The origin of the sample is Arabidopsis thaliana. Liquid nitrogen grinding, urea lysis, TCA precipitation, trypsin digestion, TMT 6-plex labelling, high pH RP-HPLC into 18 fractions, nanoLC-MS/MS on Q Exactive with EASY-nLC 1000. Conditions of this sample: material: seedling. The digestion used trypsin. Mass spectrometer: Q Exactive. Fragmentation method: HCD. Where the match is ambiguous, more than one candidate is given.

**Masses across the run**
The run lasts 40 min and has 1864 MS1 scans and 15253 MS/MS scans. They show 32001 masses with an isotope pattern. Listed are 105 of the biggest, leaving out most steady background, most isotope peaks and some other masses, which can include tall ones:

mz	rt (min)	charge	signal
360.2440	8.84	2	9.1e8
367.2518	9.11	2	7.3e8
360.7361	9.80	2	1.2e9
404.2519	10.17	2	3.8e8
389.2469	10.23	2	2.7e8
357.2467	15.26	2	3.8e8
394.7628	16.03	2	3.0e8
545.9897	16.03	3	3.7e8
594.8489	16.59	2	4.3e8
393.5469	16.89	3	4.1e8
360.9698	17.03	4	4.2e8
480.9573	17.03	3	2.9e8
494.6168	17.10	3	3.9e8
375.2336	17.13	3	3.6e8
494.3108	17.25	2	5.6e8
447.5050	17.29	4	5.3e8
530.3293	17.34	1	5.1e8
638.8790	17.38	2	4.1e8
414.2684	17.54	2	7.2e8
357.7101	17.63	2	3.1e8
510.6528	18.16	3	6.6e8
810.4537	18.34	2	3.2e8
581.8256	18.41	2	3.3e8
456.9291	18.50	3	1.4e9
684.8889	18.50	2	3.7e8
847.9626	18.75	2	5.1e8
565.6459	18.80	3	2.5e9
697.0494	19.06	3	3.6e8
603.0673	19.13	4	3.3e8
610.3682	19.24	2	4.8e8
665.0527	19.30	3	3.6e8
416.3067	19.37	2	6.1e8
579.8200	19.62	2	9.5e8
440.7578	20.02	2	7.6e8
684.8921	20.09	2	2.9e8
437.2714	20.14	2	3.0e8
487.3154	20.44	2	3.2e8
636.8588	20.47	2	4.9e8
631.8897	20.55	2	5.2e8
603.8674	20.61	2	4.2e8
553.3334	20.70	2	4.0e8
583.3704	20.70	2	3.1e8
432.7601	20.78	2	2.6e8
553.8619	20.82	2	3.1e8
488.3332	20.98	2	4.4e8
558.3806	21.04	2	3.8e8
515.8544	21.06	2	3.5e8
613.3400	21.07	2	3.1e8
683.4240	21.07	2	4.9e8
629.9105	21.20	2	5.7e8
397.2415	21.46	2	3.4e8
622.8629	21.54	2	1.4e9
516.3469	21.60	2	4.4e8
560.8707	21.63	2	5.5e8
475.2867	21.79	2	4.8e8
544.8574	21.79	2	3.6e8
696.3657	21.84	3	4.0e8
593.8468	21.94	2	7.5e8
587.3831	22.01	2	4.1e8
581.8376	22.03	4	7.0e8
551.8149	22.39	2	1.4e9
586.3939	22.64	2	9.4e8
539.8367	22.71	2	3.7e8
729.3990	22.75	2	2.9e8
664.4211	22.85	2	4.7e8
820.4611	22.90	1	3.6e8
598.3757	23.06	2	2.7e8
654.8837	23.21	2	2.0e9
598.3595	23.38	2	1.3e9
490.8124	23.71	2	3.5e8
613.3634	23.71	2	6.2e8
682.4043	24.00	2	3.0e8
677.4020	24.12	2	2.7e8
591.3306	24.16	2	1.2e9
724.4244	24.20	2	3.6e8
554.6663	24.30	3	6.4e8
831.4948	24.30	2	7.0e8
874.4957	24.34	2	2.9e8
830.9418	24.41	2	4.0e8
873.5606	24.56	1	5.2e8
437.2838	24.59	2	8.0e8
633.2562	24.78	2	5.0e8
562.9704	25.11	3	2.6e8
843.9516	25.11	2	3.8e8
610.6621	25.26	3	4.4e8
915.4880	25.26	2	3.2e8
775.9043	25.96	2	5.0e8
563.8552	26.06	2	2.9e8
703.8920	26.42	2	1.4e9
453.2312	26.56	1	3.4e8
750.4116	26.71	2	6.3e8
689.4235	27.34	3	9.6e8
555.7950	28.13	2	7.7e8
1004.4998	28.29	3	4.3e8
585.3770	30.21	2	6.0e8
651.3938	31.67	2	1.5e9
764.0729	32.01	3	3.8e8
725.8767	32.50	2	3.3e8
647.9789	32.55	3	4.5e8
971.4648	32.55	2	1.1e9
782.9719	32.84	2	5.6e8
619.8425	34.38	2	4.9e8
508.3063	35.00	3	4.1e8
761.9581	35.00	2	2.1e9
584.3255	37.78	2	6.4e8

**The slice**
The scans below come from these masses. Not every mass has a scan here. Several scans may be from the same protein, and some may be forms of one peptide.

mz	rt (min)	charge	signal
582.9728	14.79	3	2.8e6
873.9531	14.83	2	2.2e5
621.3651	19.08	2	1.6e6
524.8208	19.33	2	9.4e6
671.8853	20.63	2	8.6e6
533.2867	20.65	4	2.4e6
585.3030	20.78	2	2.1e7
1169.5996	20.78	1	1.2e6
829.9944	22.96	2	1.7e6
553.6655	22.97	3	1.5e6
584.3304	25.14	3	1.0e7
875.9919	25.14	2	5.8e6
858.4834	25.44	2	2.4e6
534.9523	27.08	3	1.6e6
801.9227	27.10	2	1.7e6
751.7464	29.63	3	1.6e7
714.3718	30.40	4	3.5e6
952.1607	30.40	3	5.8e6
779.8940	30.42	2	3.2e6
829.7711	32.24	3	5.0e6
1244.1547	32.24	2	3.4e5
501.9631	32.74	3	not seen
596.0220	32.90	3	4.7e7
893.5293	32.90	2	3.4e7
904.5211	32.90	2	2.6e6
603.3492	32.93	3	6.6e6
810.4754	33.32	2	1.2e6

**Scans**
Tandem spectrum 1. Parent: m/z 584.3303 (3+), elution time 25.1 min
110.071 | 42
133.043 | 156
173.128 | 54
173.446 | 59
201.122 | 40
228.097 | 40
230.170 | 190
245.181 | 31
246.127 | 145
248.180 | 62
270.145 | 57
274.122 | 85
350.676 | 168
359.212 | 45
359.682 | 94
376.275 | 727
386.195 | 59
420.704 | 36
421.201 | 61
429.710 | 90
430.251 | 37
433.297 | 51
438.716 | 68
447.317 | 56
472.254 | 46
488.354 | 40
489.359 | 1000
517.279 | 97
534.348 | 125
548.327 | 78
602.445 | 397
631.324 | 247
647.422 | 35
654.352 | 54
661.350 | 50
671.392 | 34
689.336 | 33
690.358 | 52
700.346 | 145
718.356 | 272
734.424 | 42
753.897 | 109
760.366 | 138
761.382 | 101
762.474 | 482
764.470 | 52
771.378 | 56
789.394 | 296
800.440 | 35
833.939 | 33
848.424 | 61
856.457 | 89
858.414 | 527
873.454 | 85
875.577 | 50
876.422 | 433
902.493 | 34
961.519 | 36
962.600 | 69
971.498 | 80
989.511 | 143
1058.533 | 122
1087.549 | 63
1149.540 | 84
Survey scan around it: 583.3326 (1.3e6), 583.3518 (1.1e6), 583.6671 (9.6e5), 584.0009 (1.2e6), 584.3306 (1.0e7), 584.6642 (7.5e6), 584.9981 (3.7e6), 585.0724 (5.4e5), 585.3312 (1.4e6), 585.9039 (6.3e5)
Ranking: {"(+229.16)-EASNSASLC(+57.02)ILK(+229.16)": "confident"}
From: Protease Do-like 2, chloroplastic (DEGP2, O82261)
Ion assignments: immonium C(cam) = 133.043 | int(SL-CO) = 173.128 | int(SL) = 201.122 | whole tag = 230.170 | y2++ = 245.181 | int(LC(+57.02)-CO) = 246.127 | int(LC(+57.02)) = 274.122 | b1 = 359.212 | y1 = 376.275 | b2 = 430.251 | y2 = 489.359 | b3 = 517.279 | y3 = 602.445 | b4 = 631.324 | a5 = 690.358 | b5-H2O = 700.346 | b5 = 718.356 | y4 = 762.474 | b6-H2O = 771.378 | b6 = 789.394 | a7 = 848.424 | b7-H2O = 858.414 | b7 = 876.422 | a8 = 961.519 | y6 = 962.600 | b8-H2O = 971.498 | b8 = 989.511 | b9 = 1149.540

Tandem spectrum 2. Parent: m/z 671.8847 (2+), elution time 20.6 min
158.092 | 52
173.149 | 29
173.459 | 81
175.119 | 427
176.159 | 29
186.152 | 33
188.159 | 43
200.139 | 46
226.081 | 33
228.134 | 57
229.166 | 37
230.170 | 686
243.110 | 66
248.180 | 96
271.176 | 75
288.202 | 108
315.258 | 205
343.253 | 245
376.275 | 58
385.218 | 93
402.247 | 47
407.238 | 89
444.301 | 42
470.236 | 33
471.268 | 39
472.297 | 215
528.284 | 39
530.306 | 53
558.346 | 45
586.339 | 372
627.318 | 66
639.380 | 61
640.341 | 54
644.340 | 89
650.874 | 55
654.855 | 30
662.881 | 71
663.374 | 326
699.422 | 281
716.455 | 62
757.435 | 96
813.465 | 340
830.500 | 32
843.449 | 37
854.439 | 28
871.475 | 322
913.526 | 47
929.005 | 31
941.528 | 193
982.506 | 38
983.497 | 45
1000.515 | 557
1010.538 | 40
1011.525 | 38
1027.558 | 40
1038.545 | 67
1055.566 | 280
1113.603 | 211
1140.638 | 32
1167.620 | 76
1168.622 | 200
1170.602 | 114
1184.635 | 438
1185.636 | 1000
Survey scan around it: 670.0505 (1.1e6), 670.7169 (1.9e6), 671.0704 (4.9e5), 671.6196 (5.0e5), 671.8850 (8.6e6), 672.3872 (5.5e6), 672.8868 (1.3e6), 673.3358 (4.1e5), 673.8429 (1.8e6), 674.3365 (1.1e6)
Ranking: {"(+229.16)-IENLNQNIR": "confident"}
From: Probable aldo-keto reductase 3 (At1g60690, O22707) (or a close relative)
Ion assignments: y1-NH3 = 158.092 | y1 = 175.119 | int(NL-CO) = 200.139 | int(NL) = 228.134 | whole tag = 230.170 | int(NQ) = 243.110 | y2-NH3 = 271.176 | y2 = 288.202 | a1 = 315.258 | b1 = 343.253 | y3-NH3 = 385.218 | y3 = 402.247 | a2 = 444.301 | int(NLNQ) = 470.236 | b2 = 472.297 | y4 = 530.306 | a3 = 558.346 | b3 = 586.339 | y5-NH3 = 627.318 | y5 = 644.340 | precursor-H2O++ = 662.881 | precursor-NH3++ = 663.374 | b4 = 699.422 | y6 = 757.435 | b5 = 813.465 | y7-NH3 = 854.439 | y7 = 871.475 | a6 = 913.526 | b6 = 941.528 | y8-H2O = 982.506 | y8-NH3 = 983.497 | y8 = 1000.515 | b7-NH3 = 1038.545 | b7 = 1055.566

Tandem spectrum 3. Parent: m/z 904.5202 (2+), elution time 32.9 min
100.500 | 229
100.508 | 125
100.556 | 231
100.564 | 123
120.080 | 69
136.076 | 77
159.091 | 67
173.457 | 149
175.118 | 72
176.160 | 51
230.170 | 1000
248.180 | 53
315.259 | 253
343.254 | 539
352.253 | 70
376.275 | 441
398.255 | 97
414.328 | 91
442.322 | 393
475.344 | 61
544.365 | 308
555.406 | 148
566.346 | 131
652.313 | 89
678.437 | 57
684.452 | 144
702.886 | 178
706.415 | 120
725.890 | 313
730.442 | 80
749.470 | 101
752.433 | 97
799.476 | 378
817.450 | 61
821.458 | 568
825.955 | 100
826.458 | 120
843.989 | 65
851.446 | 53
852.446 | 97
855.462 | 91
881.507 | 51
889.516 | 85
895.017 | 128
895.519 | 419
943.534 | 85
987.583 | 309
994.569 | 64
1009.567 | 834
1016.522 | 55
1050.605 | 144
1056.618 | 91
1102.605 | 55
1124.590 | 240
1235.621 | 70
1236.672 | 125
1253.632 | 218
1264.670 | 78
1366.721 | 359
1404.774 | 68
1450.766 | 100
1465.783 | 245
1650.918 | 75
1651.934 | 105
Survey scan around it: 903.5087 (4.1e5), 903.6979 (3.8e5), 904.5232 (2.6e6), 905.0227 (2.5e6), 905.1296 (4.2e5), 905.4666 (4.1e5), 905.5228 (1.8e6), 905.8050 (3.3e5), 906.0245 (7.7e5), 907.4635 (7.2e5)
Ranking: none found

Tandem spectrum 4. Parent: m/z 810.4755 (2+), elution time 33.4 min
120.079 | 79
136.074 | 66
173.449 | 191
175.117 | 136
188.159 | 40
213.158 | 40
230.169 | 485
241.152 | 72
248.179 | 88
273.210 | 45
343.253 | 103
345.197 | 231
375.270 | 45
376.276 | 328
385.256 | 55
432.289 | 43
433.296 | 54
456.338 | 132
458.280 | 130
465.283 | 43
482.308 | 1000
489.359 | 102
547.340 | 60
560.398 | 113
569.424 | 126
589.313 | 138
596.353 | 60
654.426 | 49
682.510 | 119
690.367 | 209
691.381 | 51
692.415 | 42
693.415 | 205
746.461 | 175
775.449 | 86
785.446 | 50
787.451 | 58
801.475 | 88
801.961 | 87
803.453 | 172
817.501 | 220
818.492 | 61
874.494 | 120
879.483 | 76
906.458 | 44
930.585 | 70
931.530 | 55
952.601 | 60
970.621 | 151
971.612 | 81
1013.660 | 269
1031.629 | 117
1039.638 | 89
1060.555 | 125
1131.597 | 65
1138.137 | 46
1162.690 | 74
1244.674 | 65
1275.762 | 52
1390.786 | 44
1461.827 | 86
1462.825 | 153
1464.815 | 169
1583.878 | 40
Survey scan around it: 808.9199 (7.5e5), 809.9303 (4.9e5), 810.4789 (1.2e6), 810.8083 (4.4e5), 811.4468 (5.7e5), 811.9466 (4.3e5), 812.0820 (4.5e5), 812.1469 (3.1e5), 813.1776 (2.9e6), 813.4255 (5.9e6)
Ranking: {"(+229.16)-DLMTIAGEALK(+229.16)": "confident"}
From: 3-ketoacyl-CoA synthase 5 (KCS5, Q9C6L5)
Ion assignments: whole tag = 230.169 | b1 = 345.197 | y1 = 376.276 | b2 = 458.280 | y2 = 489.359 | y3 = 560.398 | b3 = 589.313 | b4 = 690.367 | y5 = 746.461 | b5-H2O = 785.446 | precursor-H2O++ = 801.475 | precursor-NH3++ = 801.961 | b5 = 803.453 | y6 = 817.501 | b6 = 874.494 | y7 = 930.585 | y8 = 1031.629 | b8 = 1060.555 | b9 = 1131.597 | y9 = 1162.690 | b10 = 1244.674 | y10 = 1275.762

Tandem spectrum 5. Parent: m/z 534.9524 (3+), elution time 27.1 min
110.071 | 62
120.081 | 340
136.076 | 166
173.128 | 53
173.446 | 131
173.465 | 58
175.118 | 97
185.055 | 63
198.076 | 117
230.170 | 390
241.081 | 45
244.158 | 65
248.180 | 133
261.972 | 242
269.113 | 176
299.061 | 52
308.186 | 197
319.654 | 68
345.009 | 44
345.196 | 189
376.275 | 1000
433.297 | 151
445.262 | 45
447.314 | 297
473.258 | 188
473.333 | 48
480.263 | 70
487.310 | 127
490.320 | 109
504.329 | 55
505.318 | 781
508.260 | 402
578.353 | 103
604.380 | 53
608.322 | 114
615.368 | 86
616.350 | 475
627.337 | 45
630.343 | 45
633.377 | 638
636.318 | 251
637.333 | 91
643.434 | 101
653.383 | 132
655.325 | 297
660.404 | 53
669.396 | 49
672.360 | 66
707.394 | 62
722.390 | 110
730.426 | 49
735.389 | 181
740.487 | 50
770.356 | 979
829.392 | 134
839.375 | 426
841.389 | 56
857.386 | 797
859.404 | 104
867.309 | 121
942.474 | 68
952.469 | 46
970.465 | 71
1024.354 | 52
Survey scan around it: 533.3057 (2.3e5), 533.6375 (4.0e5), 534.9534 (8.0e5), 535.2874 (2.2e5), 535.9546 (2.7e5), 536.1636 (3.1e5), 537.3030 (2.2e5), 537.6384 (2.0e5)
Ranking: {"(+229.16)-DYFDSLQEK(+229.16)": "confident"}
From: Protein MANNAN SYNTHESIS-RELATED 1 (MSR1, Q9LU40)
Ion assignments: immonium F = 120.081 | immonium Y = 136.076 | whole tag = 230.170 | y2-H2O++ = 244.158 | y3-H2O++ = 308.186 | b1 = 345.196 | y1 = 376.275 | a2 = 480.263 | y2-H2O = 487.310 | y2 = 505.318 | b2 = 508.260 | y3-H2O = 615.368 | y3-NH3 = 616.350 | a3 = 627.337 | y3 = 633.377 | b3 = 655.325 | b4 = 770.356 | a5 = 829.392 | b5-H2O = 839.375 | b5 = 857.386 | a6 = 942.474 | b6-H2O = 952.469 | b6 = 970.465

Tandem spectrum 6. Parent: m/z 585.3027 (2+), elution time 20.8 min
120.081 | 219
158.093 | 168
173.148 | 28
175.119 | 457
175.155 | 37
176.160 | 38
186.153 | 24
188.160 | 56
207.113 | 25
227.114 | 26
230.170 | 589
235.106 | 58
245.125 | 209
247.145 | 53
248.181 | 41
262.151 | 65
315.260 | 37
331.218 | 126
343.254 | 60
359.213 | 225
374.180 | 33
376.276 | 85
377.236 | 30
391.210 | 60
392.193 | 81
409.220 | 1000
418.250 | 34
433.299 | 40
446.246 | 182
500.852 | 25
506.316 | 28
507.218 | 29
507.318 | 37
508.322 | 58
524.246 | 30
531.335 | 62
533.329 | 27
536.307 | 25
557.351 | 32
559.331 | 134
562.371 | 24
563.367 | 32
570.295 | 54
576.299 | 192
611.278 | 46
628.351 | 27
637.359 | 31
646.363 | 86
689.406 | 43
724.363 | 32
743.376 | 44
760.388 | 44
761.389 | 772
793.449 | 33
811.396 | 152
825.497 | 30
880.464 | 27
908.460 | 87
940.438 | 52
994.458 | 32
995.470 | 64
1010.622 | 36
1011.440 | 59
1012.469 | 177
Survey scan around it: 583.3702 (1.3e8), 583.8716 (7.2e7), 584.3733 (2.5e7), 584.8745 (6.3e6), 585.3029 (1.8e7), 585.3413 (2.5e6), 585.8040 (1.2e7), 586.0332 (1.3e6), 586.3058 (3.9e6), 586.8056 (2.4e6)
Ranking: {"(+229.16)-ESLSDFSR": "confident"}
From: Protease Do-like 2, chloroplastic (DEGP2, O82261)
Ion assignments: immonium F = 120.081 | y1-NH3 = 158.093 | y1 = 175.119 | int(FS-CO) = 207.113 | whole tag = 230.170 | int(FS) = 235.106 | y2-NH3 = 245.125 | y2 = 262.151 | a1 = 331.218 | b1 = 359.213 | y3-H2O = 391.210 | y3-NH3 = 392.193 | y3 = 409.220 | a2 = 418.250 | b2 = 446.246 | y4-NH3 = 507.218 | y4 = 524.246 | a3 = 531.335 | b3 = 559.331 | precursor-H2O++ = 576.299 | y5 = 611.278 | b4-H2O = 628.351 | b4 = 646.363 | y6 = 724.363 | b5-H2O = 743.376 | b5 = 761.389 | y7 = 811.396 | a6 = 880.464 | b6 = 908.460

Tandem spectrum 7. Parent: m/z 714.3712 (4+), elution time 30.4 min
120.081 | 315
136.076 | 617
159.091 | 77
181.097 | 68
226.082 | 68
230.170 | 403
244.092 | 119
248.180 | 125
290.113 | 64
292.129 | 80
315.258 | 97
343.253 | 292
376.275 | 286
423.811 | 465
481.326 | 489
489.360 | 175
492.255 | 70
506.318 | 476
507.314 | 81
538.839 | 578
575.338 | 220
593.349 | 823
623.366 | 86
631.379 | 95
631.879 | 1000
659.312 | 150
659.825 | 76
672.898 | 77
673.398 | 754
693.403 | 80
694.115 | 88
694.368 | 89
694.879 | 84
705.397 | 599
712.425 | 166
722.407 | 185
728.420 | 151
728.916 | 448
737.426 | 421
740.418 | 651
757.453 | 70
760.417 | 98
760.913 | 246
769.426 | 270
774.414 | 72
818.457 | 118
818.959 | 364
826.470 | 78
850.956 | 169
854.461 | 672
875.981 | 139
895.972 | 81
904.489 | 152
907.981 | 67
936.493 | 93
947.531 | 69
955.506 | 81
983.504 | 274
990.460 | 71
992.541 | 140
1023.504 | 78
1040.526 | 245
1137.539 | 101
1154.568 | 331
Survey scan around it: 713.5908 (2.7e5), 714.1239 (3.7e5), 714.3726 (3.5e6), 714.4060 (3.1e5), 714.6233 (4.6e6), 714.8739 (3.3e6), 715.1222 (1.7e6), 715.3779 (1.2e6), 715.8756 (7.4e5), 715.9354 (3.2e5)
Ranking: {"(+229.16)-IYSFNEGNYQM(+15.99)WDDK(+229.16)LK(+229.16)": "confident"}
From: Fructose-1,6-bisphosphatase 1, chloroplastic (CFBP1, P25851)
Ion assignments: immonium F = 120.081 | immonium Y = 136.076 | immonium W = 159.091 | int(NE-H2O) = 226.082 | whole tag = 230.170 | int(NE) = 244.092 | int(YQ) = 292.129 | a1 = 315.258 | b1 = 343.253 | y1 = 376.275 | y3++ = 423.811 | y4++ = 481.326 | y2 = 489.360 | b2 = 506.318 | y5++ = 538.839 | b3-H2O = 575.338 | b3 = 593.349 | y6-NH3++ = 623.366 | y6++ = 631.879 | y7-CH4SO++ = 673.398 | y7++ = 705.397 | a4 = 712.425 | b4-H2O = 722.407 | y8-CH4SO++ = 737.426 | b4 = 740.418 | y8-H2O++ = 760.417 | y8-NH3++ = 760.913 | y8++ = 769.426 | y9-CH4SO++ = 818.959 | a5 = 826.470 | y9++ = 850.956 | b5 = 854.461 | y10-CH4SO++ = 875.981 | y11-CH4SO++ = 904.489 | y10++ = 907.981 | y11++ = 936.493 | a6 = 955.506 | b6 = 983.504 | b7-NH3 = 1023.504 | b7 = 1040.526 | b8-NH3 = 1137.539 | b8 = 1154.568

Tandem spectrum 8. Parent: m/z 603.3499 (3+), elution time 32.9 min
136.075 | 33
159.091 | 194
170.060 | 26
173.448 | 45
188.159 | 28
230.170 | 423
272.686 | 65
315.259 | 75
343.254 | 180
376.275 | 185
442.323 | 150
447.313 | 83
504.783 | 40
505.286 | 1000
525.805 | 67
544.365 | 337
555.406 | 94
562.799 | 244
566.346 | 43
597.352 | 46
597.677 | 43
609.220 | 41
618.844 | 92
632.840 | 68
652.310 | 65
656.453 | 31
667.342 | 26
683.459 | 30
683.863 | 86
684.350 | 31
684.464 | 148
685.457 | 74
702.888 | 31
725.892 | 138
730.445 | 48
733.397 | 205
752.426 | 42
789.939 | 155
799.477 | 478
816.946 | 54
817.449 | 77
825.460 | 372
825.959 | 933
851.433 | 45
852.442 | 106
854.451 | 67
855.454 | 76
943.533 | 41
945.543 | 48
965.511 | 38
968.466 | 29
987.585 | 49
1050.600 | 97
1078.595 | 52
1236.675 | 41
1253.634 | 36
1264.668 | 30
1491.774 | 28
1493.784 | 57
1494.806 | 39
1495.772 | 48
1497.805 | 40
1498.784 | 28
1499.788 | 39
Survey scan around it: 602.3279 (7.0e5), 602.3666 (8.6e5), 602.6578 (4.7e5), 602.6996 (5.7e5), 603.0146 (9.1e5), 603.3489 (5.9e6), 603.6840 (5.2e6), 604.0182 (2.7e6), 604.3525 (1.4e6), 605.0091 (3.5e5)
Ranking: {"(+229.16)-LVLEDGSIWPAK(+229.16) with a sodium ion in place of a proton (+21.982 Da); the site is not settled": "fairly confident"}
From: Carbamoyl phosphate synthase small chain, chloroplastic (CARA, Q9LVW7)
Ion assignments: immonium W = 159.091 | whole tag = 230.170 | y3++ = 272.686 | a1 = 315.259 | b1 = 343.254 | y1 = 376.275 | b2 = 442.323 | y2 = 447.313 | y3 = 544.365 | b3 = 555.406 | y8++ = 562.799 | precursor-NH3+++ = 597.677 | y10++ = 683.863 | y4 = 730.445 | y11++ = 733.397 | b7 = 965.511 | y7 = 987.585 | a8 = 1050.600 | b8 = 1078.595 | a9 = 1236.675 | y9 = 1253.634 | b9 = 1264.668

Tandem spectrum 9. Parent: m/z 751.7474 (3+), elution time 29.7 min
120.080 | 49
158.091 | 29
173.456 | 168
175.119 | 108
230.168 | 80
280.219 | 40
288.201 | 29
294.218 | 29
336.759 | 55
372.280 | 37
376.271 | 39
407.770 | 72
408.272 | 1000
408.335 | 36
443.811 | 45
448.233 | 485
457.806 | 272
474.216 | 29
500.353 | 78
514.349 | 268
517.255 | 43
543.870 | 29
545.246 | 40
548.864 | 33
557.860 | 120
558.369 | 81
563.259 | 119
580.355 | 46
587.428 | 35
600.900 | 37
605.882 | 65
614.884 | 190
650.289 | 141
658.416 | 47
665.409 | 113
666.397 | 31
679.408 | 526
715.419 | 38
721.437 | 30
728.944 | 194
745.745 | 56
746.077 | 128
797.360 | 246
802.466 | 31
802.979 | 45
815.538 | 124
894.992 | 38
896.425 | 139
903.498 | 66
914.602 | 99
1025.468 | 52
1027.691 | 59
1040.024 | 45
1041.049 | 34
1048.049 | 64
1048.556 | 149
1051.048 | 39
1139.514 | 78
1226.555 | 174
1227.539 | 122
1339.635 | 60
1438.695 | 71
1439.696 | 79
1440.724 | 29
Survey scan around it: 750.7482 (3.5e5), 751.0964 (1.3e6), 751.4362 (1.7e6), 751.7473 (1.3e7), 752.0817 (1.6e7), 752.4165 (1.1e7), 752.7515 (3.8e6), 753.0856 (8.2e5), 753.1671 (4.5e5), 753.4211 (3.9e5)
Ranking: {"(+229.16)-K(+229.16)LDVISNEVFSN(+0.98)C(+57.02)LR": "confident"}
From: Fructose-1,6-bisphosphatase 1, chloroplastic (CFBP1, P25851)
Ion assignments: immonium F = 120.080 | y1-NH3 = 158.091 | y1 = 175.119 | whole tag = 230.168 | y2 = 288.201 | b1++ = 294.218 | b3++ = 408.272 | y3 = 448.233 | b4++ = 457.806 | b5++ = 514.349 | y4-H2O = 545.246 | b6-H2O++ = 548.864 | b6++ = 557.860 | y4 = 563.259 | b1 = 587.428 | b7-H2O++ = 605.882 | b7++ = 614.884 | y5 = 650.289 | b8++ = 679.408 | b9++ = 728.944 | precursor-H2O+++ = 745.745 | precursor-NH3+++ = 746.077 | y6 = 797.360 | b10++ = 802.466 | b3 = 815.538 | b12-NH3++ = 894.992 | y7 = 896.425 | b12++ = 903.498 | b4 = 914.602 | y8 = 1025.468 | b5 = 1027.691 | y9 = 1139.514 | y10 = 1226.555 | y11 = 1339.635 | y12 = 1438.695 | y12 isotope = 1439.696

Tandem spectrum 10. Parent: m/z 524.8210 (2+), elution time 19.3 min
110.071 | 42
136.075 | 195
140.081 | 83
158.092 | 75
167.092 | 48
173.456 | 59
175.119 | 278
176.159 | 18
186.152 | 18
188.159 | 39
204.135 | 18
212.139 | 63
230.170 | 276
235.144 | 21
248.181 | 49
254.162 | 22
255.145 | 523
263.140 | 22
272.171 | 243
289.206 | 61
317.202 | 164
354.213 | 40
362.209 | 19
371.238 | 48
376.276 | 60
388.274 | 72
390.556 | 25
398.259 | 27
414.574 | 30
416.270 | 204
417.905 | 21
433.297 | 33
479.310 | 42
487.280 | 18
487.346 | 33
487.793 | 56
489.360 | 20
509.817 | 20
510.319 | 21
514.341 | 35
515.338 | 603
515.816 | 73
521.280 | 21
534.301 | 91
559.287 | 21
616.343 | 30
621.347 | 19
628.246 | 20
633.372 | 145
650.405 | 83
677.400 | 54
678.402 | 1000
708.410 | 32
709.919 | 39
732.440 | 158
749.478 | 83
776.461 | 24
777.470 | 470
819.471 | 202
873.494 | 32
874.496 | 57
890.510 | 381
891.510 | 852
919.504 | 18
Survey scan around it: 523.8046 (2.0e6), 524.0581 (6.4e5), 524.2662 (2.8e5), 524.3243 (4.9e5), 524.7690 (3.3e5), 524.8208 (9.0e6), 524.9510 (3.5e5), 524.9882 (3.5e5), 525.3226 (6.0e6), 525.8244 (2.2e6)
Ranking: {"(+229.16)-SVVYVPR": "confident"}
From: Dihydrodipicolinate reductase-like protein CRR1, chloroplastic (DAPB3, Q9FJ82)
Ion assignments: immonium Y = 136.075 | y1-NH3 = 158.092 | y1 = 175.119 | whole tag = 230.170 | int(VY-CO) = 235.144 | y2-H2O = 254.162 | y2-NH3 = 255.145 | int(VY) = 263.140 | y2 = 272.171 | a1 = 289.206 | b1 = 317.202 | y3-NH3 = 354.213 | int(VVY) = 362.209 | y3 = 371.238 | a2 = 388.274 | b2-H2O = 398.259 | b2 = 416.270 | a3 = 487.346 | b3 = 515.338 | precursor-H2O++ = 515.816 | y4 = 534.301 | y5-NH3 = 616.343 | y5 = 633.372 | a4 = 650.405 | b4 = 678.402 | y6 = 732.440 | a5 = 749.478 | b5 = 777.470

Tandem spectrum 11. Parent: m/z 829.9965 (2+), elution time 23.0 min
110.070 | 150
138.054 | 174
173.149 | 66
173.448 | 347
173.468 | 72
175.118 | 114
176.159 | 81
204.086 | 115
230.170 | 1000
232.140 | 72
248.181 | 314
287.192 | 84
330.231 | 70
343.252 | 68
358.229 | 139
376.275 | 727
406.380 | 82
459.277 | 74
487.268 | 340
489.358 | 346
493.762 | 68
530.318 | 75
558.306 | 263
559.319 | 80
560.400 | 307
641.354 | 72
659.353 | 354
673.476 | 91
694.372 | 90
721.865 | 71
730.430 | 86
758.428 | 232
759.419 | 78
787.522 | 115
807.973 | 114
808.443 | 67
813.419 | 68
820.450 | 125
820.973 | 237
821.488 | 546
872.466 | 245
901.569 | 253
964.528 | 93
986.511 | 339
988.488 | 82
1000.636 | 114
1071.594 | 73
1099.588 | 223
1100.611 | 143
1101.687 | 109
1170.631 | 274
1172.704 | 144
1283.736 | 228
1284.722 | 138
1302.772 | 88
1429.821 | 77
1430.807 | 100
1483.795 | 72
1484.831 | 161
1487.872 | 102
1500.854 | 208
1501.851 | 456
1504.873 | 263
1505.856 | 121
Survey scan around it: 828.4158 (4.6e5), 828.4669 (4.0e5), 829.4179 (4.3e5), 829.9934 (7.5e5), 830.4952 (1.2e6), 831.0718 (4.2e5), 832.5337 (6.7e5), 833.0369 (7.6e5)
Ranking: {"(+229.16)-GAEATVNNLAIK(+229.16)": "confident"}
From: hypothetical protein (AN1_LOCUS26615, A0A654GDW1)
Ion assignments: whole tag = 230.170 | b1 = 287.192 | a2 = 330.231 | b2 = 358.229 | y1 = 376.275 | a3 = 459.277 | b3 = 487.268 | y2 = 489.358 | b4 = 558.306 | y3 = 560.400 | b5-H2O = 641.354 | b5 = 659.353 | y4 = 673.476 | a6 = 730.430 | b6 = 758.428 | y5 = 787.522 | precursor-NH3++ = 821.488 | b7 = 872.466 | y6 = 901.569 | b8 = 986.511 | y7 = 1000.636 | a9 = 1071.594 | b9 = 1099.588 | y8 = 1101.687 | b10 = 1170.631 | y9 = 1172.704 | b11 = 1283.736 | y10-NH3 = 1284.722

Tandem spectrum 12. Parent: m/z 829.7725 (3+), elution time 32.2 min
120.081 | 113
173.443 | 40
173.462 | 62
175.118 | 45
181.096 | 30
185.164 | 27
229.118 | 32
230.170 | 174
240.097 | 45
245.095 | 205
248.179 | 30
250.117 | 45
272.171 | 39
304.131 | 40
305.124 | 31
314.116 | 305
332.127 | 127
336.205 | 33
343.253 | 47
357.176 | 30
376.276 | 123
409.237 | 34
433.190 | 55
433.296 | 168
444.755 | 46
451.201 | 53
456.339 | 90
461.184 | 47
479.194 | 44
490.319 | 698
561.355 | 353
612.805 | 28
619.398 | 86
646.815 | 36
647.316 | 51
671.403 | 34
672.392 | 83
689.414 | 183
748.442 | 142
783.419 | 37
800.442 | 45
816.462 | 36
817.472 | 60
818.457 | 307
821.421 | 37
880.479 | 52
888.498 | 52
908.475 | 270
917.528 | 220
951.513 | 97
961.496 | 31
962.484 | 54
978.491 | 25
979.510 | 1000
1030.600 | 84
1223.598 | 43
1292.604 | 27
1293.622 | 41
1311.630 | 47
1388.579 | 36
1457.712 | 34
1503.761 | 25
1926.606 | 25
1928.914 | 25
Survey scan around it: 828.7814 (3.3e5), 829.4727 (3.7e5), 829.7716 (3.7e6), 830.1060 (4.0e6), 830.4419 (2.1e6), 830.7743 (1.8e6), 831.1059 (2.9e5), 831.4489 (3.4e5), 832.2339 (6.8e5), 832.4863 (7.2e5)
Ranking: {"(+229.16)-LLYEC(+57.02)APM(+15.99)SFIVEQAGGK(+229.16)": "confident"}
From: Fructose-1,6-bisphosphatase 1, chloroplastic (CFBP1, P25851)
Ion assignments: immonium F = 120.081 | int(VE) = 229.118 | whole tag = 230.170 | int(PM(+15.99)) = 245.095 | int(PM(+15.99)S-H2O) = 314.116 | int(PM(+15.99)S) = 332.127 | b1 = 343.253 | int(VEQ) = 357.176 | y1 = 376.276 | y2 = 433.296 | b2 = 456.339 | int(PM(+15.99)SF) = 479.194 | y3 = 490.319 | y4 = 561.355 | b3 = 619.398 | y5-NH3 = 672.392 | y5 = 689.414 | b4 = 748.442 | y6-H2O = 800.442 | y6 = 818.457 | a5 = 880.479 | b5 = 908.475 | y7 = 917.528 | a6 = 951.513 | b6-H2O = 961.496 | b6 = 979.510 | y8 = 1030.600 | b8 = 1223.598 | b9-H2O = 1292.604 | b10 = 1457.712

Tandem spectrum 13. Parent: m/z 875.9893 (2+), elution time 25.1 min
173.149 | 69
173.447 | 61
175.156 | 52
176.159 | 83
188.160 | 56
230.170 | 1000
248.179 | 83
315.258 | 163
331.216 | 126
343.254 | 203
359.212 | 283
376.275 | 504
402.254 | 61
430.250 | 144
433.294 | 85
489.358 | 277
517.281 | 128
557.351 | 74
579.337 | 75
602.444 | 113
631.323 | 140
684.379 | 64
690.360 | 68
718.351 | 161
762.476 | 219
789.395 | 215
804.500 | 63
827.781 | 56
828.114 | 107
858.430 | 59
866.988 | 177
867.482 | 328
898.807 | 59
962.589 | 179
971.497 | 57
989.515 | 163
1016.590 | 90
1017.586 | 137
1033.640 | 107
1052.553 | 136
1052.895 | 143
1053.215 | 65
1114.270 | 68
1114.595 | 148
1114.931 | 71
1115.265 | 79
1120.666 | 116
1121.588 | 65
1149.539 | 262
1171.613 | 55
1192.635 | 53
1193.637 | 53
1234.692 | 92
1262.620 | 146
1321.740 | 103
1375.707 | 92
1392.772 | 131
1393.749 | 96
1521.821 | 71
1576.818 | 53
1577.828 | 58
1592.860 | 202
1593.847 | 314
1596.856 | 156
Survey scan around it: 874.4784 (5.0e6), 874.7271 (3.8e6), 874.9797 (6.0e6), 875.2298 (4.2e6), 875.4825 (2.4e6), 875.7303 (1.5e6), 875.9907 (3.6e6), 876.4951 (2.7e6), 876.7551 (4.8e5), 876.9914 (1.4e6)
The same neutral mass as scan 1, in a different charge state and at about the same time. Shared peaks include scan 1's b6, b8, b9, y1, y2, y3, y4 and y6.
Ranking: {"(+229.16)-EASNSASLC(+57.02)ILK(+229.16)": "confident"}
From: Protease Do-like 2, chloroplastic (DEGP2, O82261)
Ion assignments: whole tag = 230.170 | a1 = 331.216 | b1 = 359.212 | y1 = 376.275 | a2 = 402.254 | b2 = 430.250 | y2 = 489.358 | b3 = 517.281 | y3 = 602.444 | b4 = 631.323 | a5 = 690.360 | b5 = 718.351 | y4 = 762.476 | b6 = 789.395 | precursor-H2O++ = 866.988 | precursor-NH3++ = 867.482 | y6 = 962.589 | b8-H2O = 971.497 | b8 = 989.515 | y7-NH3 = 1016.590 | y7 = 1033.640 | y8 = 1120.666 | b9 = 1149.539 | y9 = 1234.692 | b10 = 1262.620 | y10 = 1321.740 | b11 = 1375.707 | y11 = 1392.772

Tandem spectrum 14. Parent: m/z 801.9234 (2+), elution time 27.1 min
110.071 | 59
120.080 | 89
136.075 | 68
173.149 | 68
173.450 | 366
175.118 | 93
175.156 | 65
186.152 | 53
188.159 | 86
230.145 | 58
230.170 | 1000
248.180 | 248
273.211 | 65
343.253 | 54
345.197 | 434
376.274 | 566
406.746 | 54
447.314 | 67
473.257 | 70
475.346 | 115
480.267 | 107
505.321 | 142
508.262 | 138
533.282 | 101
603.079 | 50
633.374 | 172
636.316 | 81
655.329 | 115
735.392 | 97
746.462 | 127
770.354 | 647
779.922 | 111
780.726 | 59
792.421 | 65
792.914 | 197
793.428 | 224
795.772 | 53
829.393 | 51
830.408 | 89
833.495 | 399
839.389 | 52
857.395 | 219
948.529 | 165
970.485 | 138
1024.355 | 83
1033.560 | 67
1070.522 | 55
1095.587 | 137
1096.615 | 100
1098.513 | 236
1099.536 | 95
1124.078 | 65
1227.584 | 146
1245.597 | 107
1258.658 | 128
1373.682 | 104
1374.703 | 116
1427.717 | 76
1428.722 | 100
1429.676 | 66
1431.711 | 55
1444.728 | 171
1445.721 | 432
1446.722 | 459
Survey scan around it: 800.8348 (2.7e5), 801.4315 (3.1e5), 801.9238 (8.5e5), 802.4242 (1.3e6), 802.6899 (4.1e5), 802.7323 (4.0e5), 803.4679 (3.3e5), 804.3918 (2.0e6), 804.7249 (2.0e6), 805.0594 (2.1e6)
The same neutral mass as scan 5, in a different charge state and at about the same time. The peaks in common include that scan's b2, b3, b4, b5, b6, y1, y2 and y3.
Ranking: {"(+229.16)-DYFDSLQEK(+229.16)": "confident"}
From: Protein MANNAN SYNTHESIS-RELATED 1 (MSR1, Q9LU40)
Ion assignments: immonium F = 120.080 | immonium Y = 136.075 | whole tag = 230.170 | b1 = 345.197 | y1 = 376.274 | a2 = 480.267 | y2 = 505.321 | b2 = 508.262 | y3 = 633.374 | b3 = 655.329 | y4 = 746.462 | b4 = 770.354 | precursor-H2O++ = 792.914 | a5 = 829.393 | y5 = 833.495 | b5-H2O = 839.389 | b5 = 857.395 | y6 = 948.529 | b6 = 970.485 | y7 = 1095.587 | b7 = 1098.513 | b8 = 1227.584 | y8 = 1258.658

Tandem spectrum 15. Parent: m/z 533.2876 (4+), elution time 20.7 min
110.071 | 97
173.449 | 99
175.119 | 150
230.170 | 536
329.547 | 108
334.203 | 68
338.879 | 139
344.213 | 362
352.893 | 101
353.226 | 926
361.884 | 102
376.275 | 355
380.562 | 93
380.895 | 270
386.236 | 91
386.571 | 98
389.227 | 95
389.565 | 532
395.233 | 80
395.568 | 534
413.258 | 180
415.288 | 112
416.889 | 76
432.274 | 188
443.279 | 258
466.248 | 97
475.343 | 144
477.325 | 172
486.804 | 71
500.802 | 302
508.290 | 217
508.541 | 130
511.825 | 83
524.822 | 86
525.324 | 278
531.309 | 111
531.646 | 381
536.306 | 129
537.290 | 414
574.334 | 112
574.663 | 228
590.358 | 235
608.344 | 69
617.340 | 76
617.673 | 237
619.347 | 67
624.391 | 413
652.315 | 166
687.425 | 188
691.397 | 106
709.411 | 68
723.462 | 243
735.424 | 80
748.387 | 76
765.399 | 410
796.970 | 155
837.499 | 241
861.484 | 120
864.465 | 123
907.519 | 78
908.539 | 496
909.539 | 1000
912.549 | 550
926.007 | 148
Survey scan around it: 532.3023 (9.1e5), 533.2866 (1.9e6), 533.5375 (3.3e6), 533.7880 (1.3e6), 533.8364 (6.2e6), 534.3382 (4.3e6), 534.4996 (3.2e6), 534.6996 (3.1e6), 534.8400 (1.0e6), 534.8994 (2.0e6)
Ranking: none found

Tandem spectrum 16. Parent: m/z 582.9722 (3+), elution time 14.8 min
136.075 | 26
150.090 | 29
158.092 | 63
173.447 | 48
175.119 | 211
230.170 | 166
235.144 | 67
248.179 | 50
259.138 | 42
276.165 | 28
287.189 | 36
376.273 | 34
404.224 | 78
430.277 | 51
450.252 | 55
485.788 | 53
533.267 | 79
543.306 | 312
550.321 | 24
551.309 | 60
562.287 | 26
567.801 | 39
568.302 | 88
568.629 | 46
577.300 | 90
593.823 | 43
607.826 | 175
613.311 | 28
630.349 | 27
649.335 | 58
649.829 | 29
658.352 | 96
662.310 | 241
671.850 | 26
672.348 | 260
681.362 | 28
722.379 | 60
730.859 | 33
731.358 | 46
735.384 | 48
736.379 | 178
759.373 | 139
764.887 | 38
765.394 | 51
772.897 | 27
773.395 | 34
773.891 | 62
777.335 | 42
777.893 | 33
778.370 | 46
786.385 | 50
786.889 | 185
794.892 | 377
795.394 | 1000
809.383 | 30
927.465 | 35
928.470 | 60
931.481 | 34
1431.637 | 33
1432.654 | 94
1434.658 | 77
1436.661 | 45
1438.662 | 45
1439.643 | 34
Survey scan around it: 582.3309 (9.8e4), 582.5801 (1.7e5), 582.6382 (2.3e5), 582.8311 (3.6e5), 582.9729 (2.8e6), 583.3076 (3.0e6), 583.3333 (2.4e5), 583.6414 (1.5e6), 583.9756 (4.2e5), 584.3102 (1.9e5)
Ranking: {"(+229.16)-GYYK(+229.16)DEEQTR": "confident"}
From: Long chain acyl-CoA synthetase 7, peroxisomal (LACS7, Q8LKS5)
Ion assignments: immonium Y = 136.075 | y1-NH3 = 158.092 | y1 = 175.119 | whole tag = 230.170 | y2-NH3 = 259.138 | y2 = 276.165 | b1 = 287.189 | y3 = 404.224 | b2 = 450.252 | b4++ = 485.788 | y4 = 533.267 | b5++ = 543.306 | y7++ = 567.801 | precursor-NH3+++ = 577.300 | b6++ = 607.826 | b3 = 613.311 | y8++ = 649.335 | y5 = 662.310 | b7++ = 672.348 | y9++ = 730.859 | y9++ isotope = 731.358 | b8++ = 736.379 | int(YK(+229.16)DE) = 765.394 | y6 = 777.335 | b9-H2O++ = 777.893 | b9++ = 786.889

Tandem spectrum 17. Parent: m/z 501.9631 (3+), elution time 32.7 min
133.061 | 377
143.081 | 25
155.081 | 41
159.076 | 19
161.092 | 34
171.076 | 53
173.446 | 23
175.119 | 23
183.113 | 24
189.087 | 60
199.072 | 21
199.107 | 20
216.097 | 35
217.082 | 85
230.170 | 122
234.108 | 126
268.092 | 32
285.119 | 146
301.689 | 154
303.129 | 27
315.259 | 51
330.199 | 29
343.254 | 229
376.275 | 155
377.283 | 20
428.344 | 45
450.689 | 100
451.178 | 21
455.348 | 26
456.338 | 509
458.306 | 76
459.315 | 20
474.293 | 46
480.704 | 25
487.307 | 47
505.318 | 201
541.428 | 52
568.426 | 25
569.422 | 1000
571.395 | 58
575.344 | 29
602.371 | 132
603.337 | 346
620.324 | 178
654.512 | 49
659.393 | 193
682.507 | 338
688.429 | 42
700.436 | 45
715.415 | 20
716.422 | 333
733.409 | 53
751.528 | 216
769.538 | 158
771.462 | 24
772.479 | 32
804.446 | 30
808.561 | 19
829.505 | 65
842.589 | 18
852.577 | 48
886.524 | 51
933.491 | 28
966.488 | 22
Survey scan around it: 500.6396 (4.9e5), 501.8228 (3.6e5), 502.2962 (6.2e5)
Ranking: {"(+229.16)-FAGDIAEIGIIR": "fairly confident"}
From: Protease Do-like 2, chloroplastic (DEGP2, O82261)
Ion assignments: y1 = 175.119 | whole tag = 230.170 | y4 = 458.306 | y5 = 571.395 | b4 = 620.324 | y6 = 700.436 | b5 = 733.409 | b6 = 804.446 | b7 = 933.491

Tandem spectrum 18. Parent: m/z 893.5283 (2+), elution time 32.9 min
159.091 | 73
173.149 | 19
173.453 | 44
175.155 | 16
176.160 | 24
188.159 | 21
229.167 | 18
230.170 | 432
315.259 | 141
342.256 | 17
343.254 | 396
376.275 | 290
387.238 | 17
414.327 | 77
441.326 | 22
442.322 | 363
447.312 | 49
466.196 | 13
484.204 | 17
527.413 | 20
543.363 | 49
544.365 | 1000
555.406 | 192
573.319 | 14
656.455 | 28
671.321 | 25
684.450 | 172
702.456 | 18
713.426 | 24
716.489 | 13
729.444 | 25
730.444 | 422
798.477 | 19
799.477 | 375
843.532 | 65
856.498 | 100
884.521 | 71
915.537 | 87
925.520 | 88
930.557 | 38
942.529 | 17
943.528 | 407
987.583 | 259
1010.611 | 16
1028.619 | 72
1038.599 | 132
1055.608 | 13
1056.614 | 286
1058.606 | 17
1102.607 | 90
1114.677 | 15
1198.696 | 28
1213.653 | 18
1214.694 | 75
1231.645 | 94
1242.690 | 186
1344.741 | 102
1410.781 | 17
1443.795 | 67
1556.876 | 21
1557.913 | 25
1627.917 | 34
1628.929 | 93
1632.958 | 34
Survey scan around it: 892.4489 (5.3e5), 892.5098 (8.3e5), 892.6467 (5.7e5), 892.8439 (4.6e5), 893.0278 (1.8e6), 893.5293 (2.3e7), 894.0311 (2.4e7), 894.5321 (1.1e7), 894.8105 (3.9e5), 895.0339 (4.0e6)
Compared with scan 8, the neutral mass is about 21.99 Da lighter. The peaks in common include that scan's b1, b2, b3, y1, y2, y3, y4 and y7. Shifted by that mass: scan 8's b7 to 943.528, b8 to 1056.614, b9 to 1242.690, y9 to 1231.645.
Ranking: {"(+229.16)-LVLEDGSIWPAK(+229.16)": "confident"}
From: Carbamoyl phosphate synthase small chain, chloroplastic (CARA, Q9LVW7)
Ion assignments: immonium W = 159.091 | whole tag = 230.170 | a1 = 315.259 | b1 = 343.254 | y1 = 376.275 | a2 = 414.327 | b2 = 442.322 | y2 = 447.312 | a3 = 527.413 | y3 = 544.365 | b3 = 555.406 | a4 = 656.455 | b4 = 684.450 | y4 = 730.444 | b5 = 799.477 | y5 = 843.532 | b6 = 856.498 | precursor-H2O++ = 884.521 | a7 = 915.537 | b7-H2O = 925.520 | y6 = 930.557 | b7 = 943.528 | y7 = 987.583 | a8 = 1028.619 | b8-H2O = 1038.599 | b8 = 1056.614 | y8 = 1102.607 | a9 = 1214.694 | y9 = 1231.645 | b9 = 1242.690 | y10 = 1344.741 | b11 = 1410.781 | y11 = 1443.795

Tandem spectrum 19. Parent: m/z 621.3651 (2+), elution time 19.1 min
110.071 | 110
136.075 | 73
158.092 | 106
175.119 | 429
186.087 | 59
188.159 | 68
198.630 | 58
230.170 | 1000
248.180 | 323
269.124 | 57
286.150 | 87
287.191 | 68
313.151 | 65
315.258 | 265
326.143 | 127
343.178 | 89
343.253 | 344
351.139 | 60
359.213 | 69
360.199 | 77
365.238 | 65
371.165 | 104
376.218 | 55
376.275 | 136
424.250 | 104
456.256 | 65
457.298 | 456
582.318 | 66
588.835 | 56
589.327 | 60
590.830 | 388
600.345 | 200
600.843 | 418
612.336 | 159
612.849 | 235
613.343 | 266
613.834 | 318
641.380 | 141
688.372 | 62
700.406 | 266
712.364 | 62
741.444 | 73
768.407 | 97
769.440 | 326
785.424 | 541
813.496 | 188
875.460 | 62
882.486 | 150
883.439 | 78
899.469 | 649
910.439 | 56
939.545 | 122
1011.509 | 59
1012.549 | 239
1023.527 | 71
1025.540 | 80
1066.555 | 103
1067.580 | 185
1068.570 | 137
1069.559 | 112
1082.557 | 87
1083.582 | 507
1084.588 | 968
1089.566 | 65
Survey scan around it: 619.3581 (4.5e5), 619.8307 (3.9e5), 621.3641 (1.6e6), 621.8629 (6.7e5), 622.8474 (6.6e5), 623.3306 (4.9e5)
Ranking: {"(+229.16)-INPSQLGQR": "fairly confident"}
From: hypothetical protein (AN1_LOCUS26615, A0A654GDW1)
Ion assignments: y1-NH3 = 158.092 | y1 = 175.119 | whole tag = 230.170 | y2-NH3 = 286.150 | int(PSQ) = 313.151 | a1 = 315.258 | b1 = 343.253 | y3 = 360.199 | y4-NH3 = 456.256 | b2 = 457.298 | precursor-NH3++ = 612.849 | b4 = 641.380 | y6 = 688.372 | a5 = 741.444 | y7-NH3 = 768.407 | b5 = 769.440 | y7 = 785.424 | y8 = 899.469 | b7 = 939.545

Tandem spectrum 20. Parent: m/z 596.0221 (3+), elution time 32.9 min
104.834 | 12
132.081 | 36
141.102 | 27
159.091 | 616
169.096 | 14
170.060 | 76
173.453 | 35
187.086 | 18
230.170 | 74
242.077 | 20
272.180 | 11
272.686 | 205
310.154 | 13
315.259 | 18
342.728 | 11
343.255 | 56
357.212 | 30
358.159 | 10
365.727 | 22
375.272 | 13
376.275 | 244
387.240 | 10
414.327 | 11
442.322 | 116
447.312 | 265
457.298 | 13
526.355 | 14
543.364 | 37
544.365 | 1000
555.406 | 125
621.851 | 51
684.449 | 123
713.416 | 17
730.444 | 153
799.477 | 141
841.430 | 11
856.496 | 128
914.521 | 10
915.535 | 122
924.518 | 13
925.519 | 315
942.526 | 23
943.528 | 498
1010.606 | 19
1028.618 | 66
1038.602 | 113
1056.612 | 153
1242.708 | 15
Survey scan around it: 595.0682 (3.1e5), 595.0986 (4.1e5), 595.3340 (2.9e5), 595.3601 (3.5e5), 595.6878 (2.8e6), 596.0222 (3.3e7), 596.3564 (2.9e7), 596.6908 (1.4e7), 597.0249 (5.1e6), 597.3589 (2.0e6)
The same neutral mass as scan 18, at another charge and at about the same time. The peaks in common include that scan's b5, b6, b7, b8, y1, y2, y3 and y4.
Ranking: {"(+229.16)-LVLEDGSIWPAK(+229.16)": "confident"}
From: Carbamoyl phosphate synthase small chain, chloroplastic (CARA, Q9LVW7)
Ion assignments: int(PA-CO) = 141.102 | immonium W = 159.091 | int(PA) = 169.096 | whole tag = 230.170 | y3++ = 272.686 | a1 = 315.259 | b1 = 343.255 | y4-NH3++ = 357.212 | int(LED) = 358.159 | y4++ = 365.727 | y1 = 376.275 | a2 = 414.327 | b2 = 442.322 | y2 = 447.312 | y3-H2O = 526.355 | y3 = 544.365 | b3 = 555.406 | b4 = 684.449 | y4-NH3 = 713.416 | y4 = 730.444 | b5 = 799.477 | b6 = 856.496 | a7 = 915.535 | b7-H2O = 925.519 | b7 = 943.528 | a8 = 1028.618 | b8-H2O = 1038.602 | b8 = 1056.612

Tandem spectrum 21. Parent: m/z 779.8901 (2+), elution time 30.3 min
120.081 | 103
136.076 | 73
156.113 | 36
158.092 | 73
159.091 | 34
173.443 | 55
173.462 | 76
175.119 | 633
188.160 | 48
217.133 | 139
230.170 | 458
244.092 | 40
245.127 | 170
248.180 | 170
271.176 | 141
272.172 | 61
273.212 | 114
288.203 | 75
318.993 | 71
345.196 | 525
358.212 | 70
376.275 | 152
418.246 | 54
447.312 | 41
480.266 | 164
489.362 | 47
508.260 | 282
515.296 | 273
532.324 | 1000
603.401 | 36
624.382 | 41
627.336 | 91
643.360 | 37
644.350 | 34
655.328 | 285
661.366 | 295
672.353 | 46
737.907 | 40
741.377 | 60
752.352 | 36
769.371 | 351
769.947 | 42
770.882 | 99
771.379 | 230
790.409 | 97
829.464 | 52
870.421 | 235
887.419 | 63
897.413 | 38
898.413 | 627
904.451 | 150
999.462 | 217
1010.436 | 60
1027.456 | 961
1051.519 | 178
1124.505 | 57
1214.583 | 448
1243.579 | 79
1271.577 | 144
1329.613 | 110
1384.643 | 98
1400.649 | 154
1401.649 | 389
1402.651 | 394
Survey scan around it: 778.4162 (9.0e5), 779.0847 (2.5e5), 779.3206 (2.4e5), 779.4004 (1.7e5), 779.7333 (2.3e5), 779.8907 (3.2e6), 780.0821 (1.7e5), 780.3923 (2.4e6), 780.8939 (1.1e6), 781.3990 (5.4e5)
Ranking: {"(+229.16)-DYFNEEPFLR": "confident"}
From: L-arabinokinase (ARA1, O23461)
Ion assignments: immonium F = 120.081 | immonium Y = 136.076 | y1-NH3 = 158.092 | y1 = 175.119 | int(PF-CO) = 217.133 | whole tag = 230.170 | int(NE) = 244.092 | int(PF) = 245.127 | y2-NH3 = 271.176 | y2 = 288.203 | b1 = 345.196 | int(PFL) = 358.212 | y3-NH3 = 418.246 | a2 = 480.266 | b2 = 508.260 | y4-NH3 = 515.296 | y4 = 532.324 | a3 = 627.336 | y5-H2O = 643.360 | b3 = 655.328 | y5 = 661.366 | a4 = 741.377 | b4 = 769.371 | precursor-H2O++ = 770.882 | precursor-NH3++ = 771.379 | y6 = 790.409 | a5 = 870.421 | y7-NH3 = 887.419 | b5 = 898.413 | y7 = 904.451 | a6 = 999.462 | b6-NH3 = 1010.436 | b6 = 1027.456 | y8 = 1051.519 | b7 = 1124.505 | y9 = 1214.583 | a8 = 1243.579 | b8 = 1271.577

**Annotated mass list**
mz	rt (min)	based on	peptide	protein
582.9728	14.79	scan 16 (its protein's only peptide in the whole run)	(+229.16)-GYYK(+229.16)DEEQTR	LACS7 (rests on one peptide)
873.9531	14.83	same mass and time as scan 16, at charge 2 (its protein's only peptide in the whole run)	(+229.16)-GYYK(+229.16)DEEQTR	LACS7 (rests on one peptide)
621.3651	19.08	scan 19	(+229.16)-INPSQLGQR	hypothetical protein (A0A654GDW1)
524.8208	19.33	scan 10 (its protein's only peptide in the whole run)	(+229.16)-SVVYVPR	DAPB3 (rests on one peptide)
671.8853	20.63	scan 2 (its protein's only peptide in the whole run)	(+229.16)-IENLNQNIR	At1g60690 (or a close relative) (rests on one peptide)
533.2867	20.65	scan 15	unlabelled	-
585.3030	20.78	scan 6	(+229.16)-ESLSDFSR	DEGP2
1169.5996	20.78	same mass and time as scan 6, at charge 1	(+229.16)-ESLSDFSR	DEGP2
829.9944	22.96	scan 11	(+229.16)-GAEATVNNLAIK(+229.16)	hypothetical protein (A0A654GDW1)
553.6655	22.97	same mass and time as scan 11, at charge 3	(+229.16)-GAEATVNNLAIK(+229.16)	hypothetical protein (A0A654GDW1)
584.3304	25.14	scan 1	(+229.16)-EASNSASLC(+57.02)ILK(+229.16)	DEGP2
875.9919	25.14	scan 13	(+229.16)-EASNSASLC(+57.02)ILK(+229.16)	DEGP2
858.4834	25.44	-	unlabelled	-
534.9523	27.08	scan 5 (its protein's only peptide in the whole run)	(+229.16)-DYFDSLQEK(+229.16)	MSR1 (rests on one peptide)
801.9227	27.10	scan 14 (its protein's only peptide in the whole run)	(+229.16)-DYFDSLQEK(+229.16)	MSR1 (rests on one peptide)
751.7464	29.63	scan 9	(+229.16)-K(+229.16)LDVISNEVFSN(+0.98)C(+57.02)LR	CFBP1
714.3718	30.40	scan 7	(+229.16)-IYSFNEGNYQM(+15.99)WDDK(+229.16)LK(+229.16)	CFBP1
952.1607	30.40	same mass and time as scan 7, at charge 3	(+229.16)-IYSFNEGNYQM(+15.99)WDDK(+229.16)LK(+229.16)	CFBP1
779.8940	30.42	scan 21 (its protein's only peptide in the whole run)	(+229.16)-DYFNEEPFLR	ARA1 (rests on one peptide)
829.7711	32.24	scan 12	(+229.16)-LLYEC(+57.02)APM(+15.99)SFIVEQAGGK(+229.16)	CFBP1
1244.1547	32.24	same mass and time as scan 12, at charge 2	(+229.16)-LLYEC(+57.02)APM(+15.99)SFIVEQAGGK(+229.16)	CFBP1
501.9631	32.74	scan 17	(+229.16)-FAGDIAEIGIIR	DEGP2
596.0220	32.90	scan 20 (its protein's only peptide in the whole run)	(+229.16)-LVLEDGSIWPAK(+229.16)	CARA (rests on one peptide)
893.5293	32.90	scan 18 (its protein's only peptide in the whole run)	(+229.16)-LVLEDGSIWPAK(+229.16)	CARA (rests on one peptide)
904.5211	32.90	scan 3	unlabelled	-
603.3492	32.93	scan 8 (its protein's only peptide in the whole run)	(+229.16)-LVLEDGSIWPAK(+229.16) + a sodium ion in place of a proton (+21.982 Da) (site open)	CARA (rests on one peptide)
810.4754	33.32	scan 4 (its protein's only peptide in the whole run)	(+229.16)-DLMTIAGEALK(+229.16)	KCS5 (rests on one peptide)

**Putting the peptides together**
- Scans 1, 6, 13 and 17: 3 peptides of Protease Do-like 2, chloroplastic (DEGP2, O82261). These scans cover residues 93-100, 400-411 and 548-559 of its 607 residues.
- Scans 7, 9 and 12: 3 peptides of Fructose-1,6-bisphosphatase 1, chloroplastic (CFBP1, P25851). These scans cover residues 142-156, 293-309 and 362-379 of its 417 residues.
- Scans 11 and 19: 2 peptides of hypothetical protein (AN1_LOCUS26615, A0A654GDW1). These scans cover residues 222-230 and 319-330 of its 366 residues.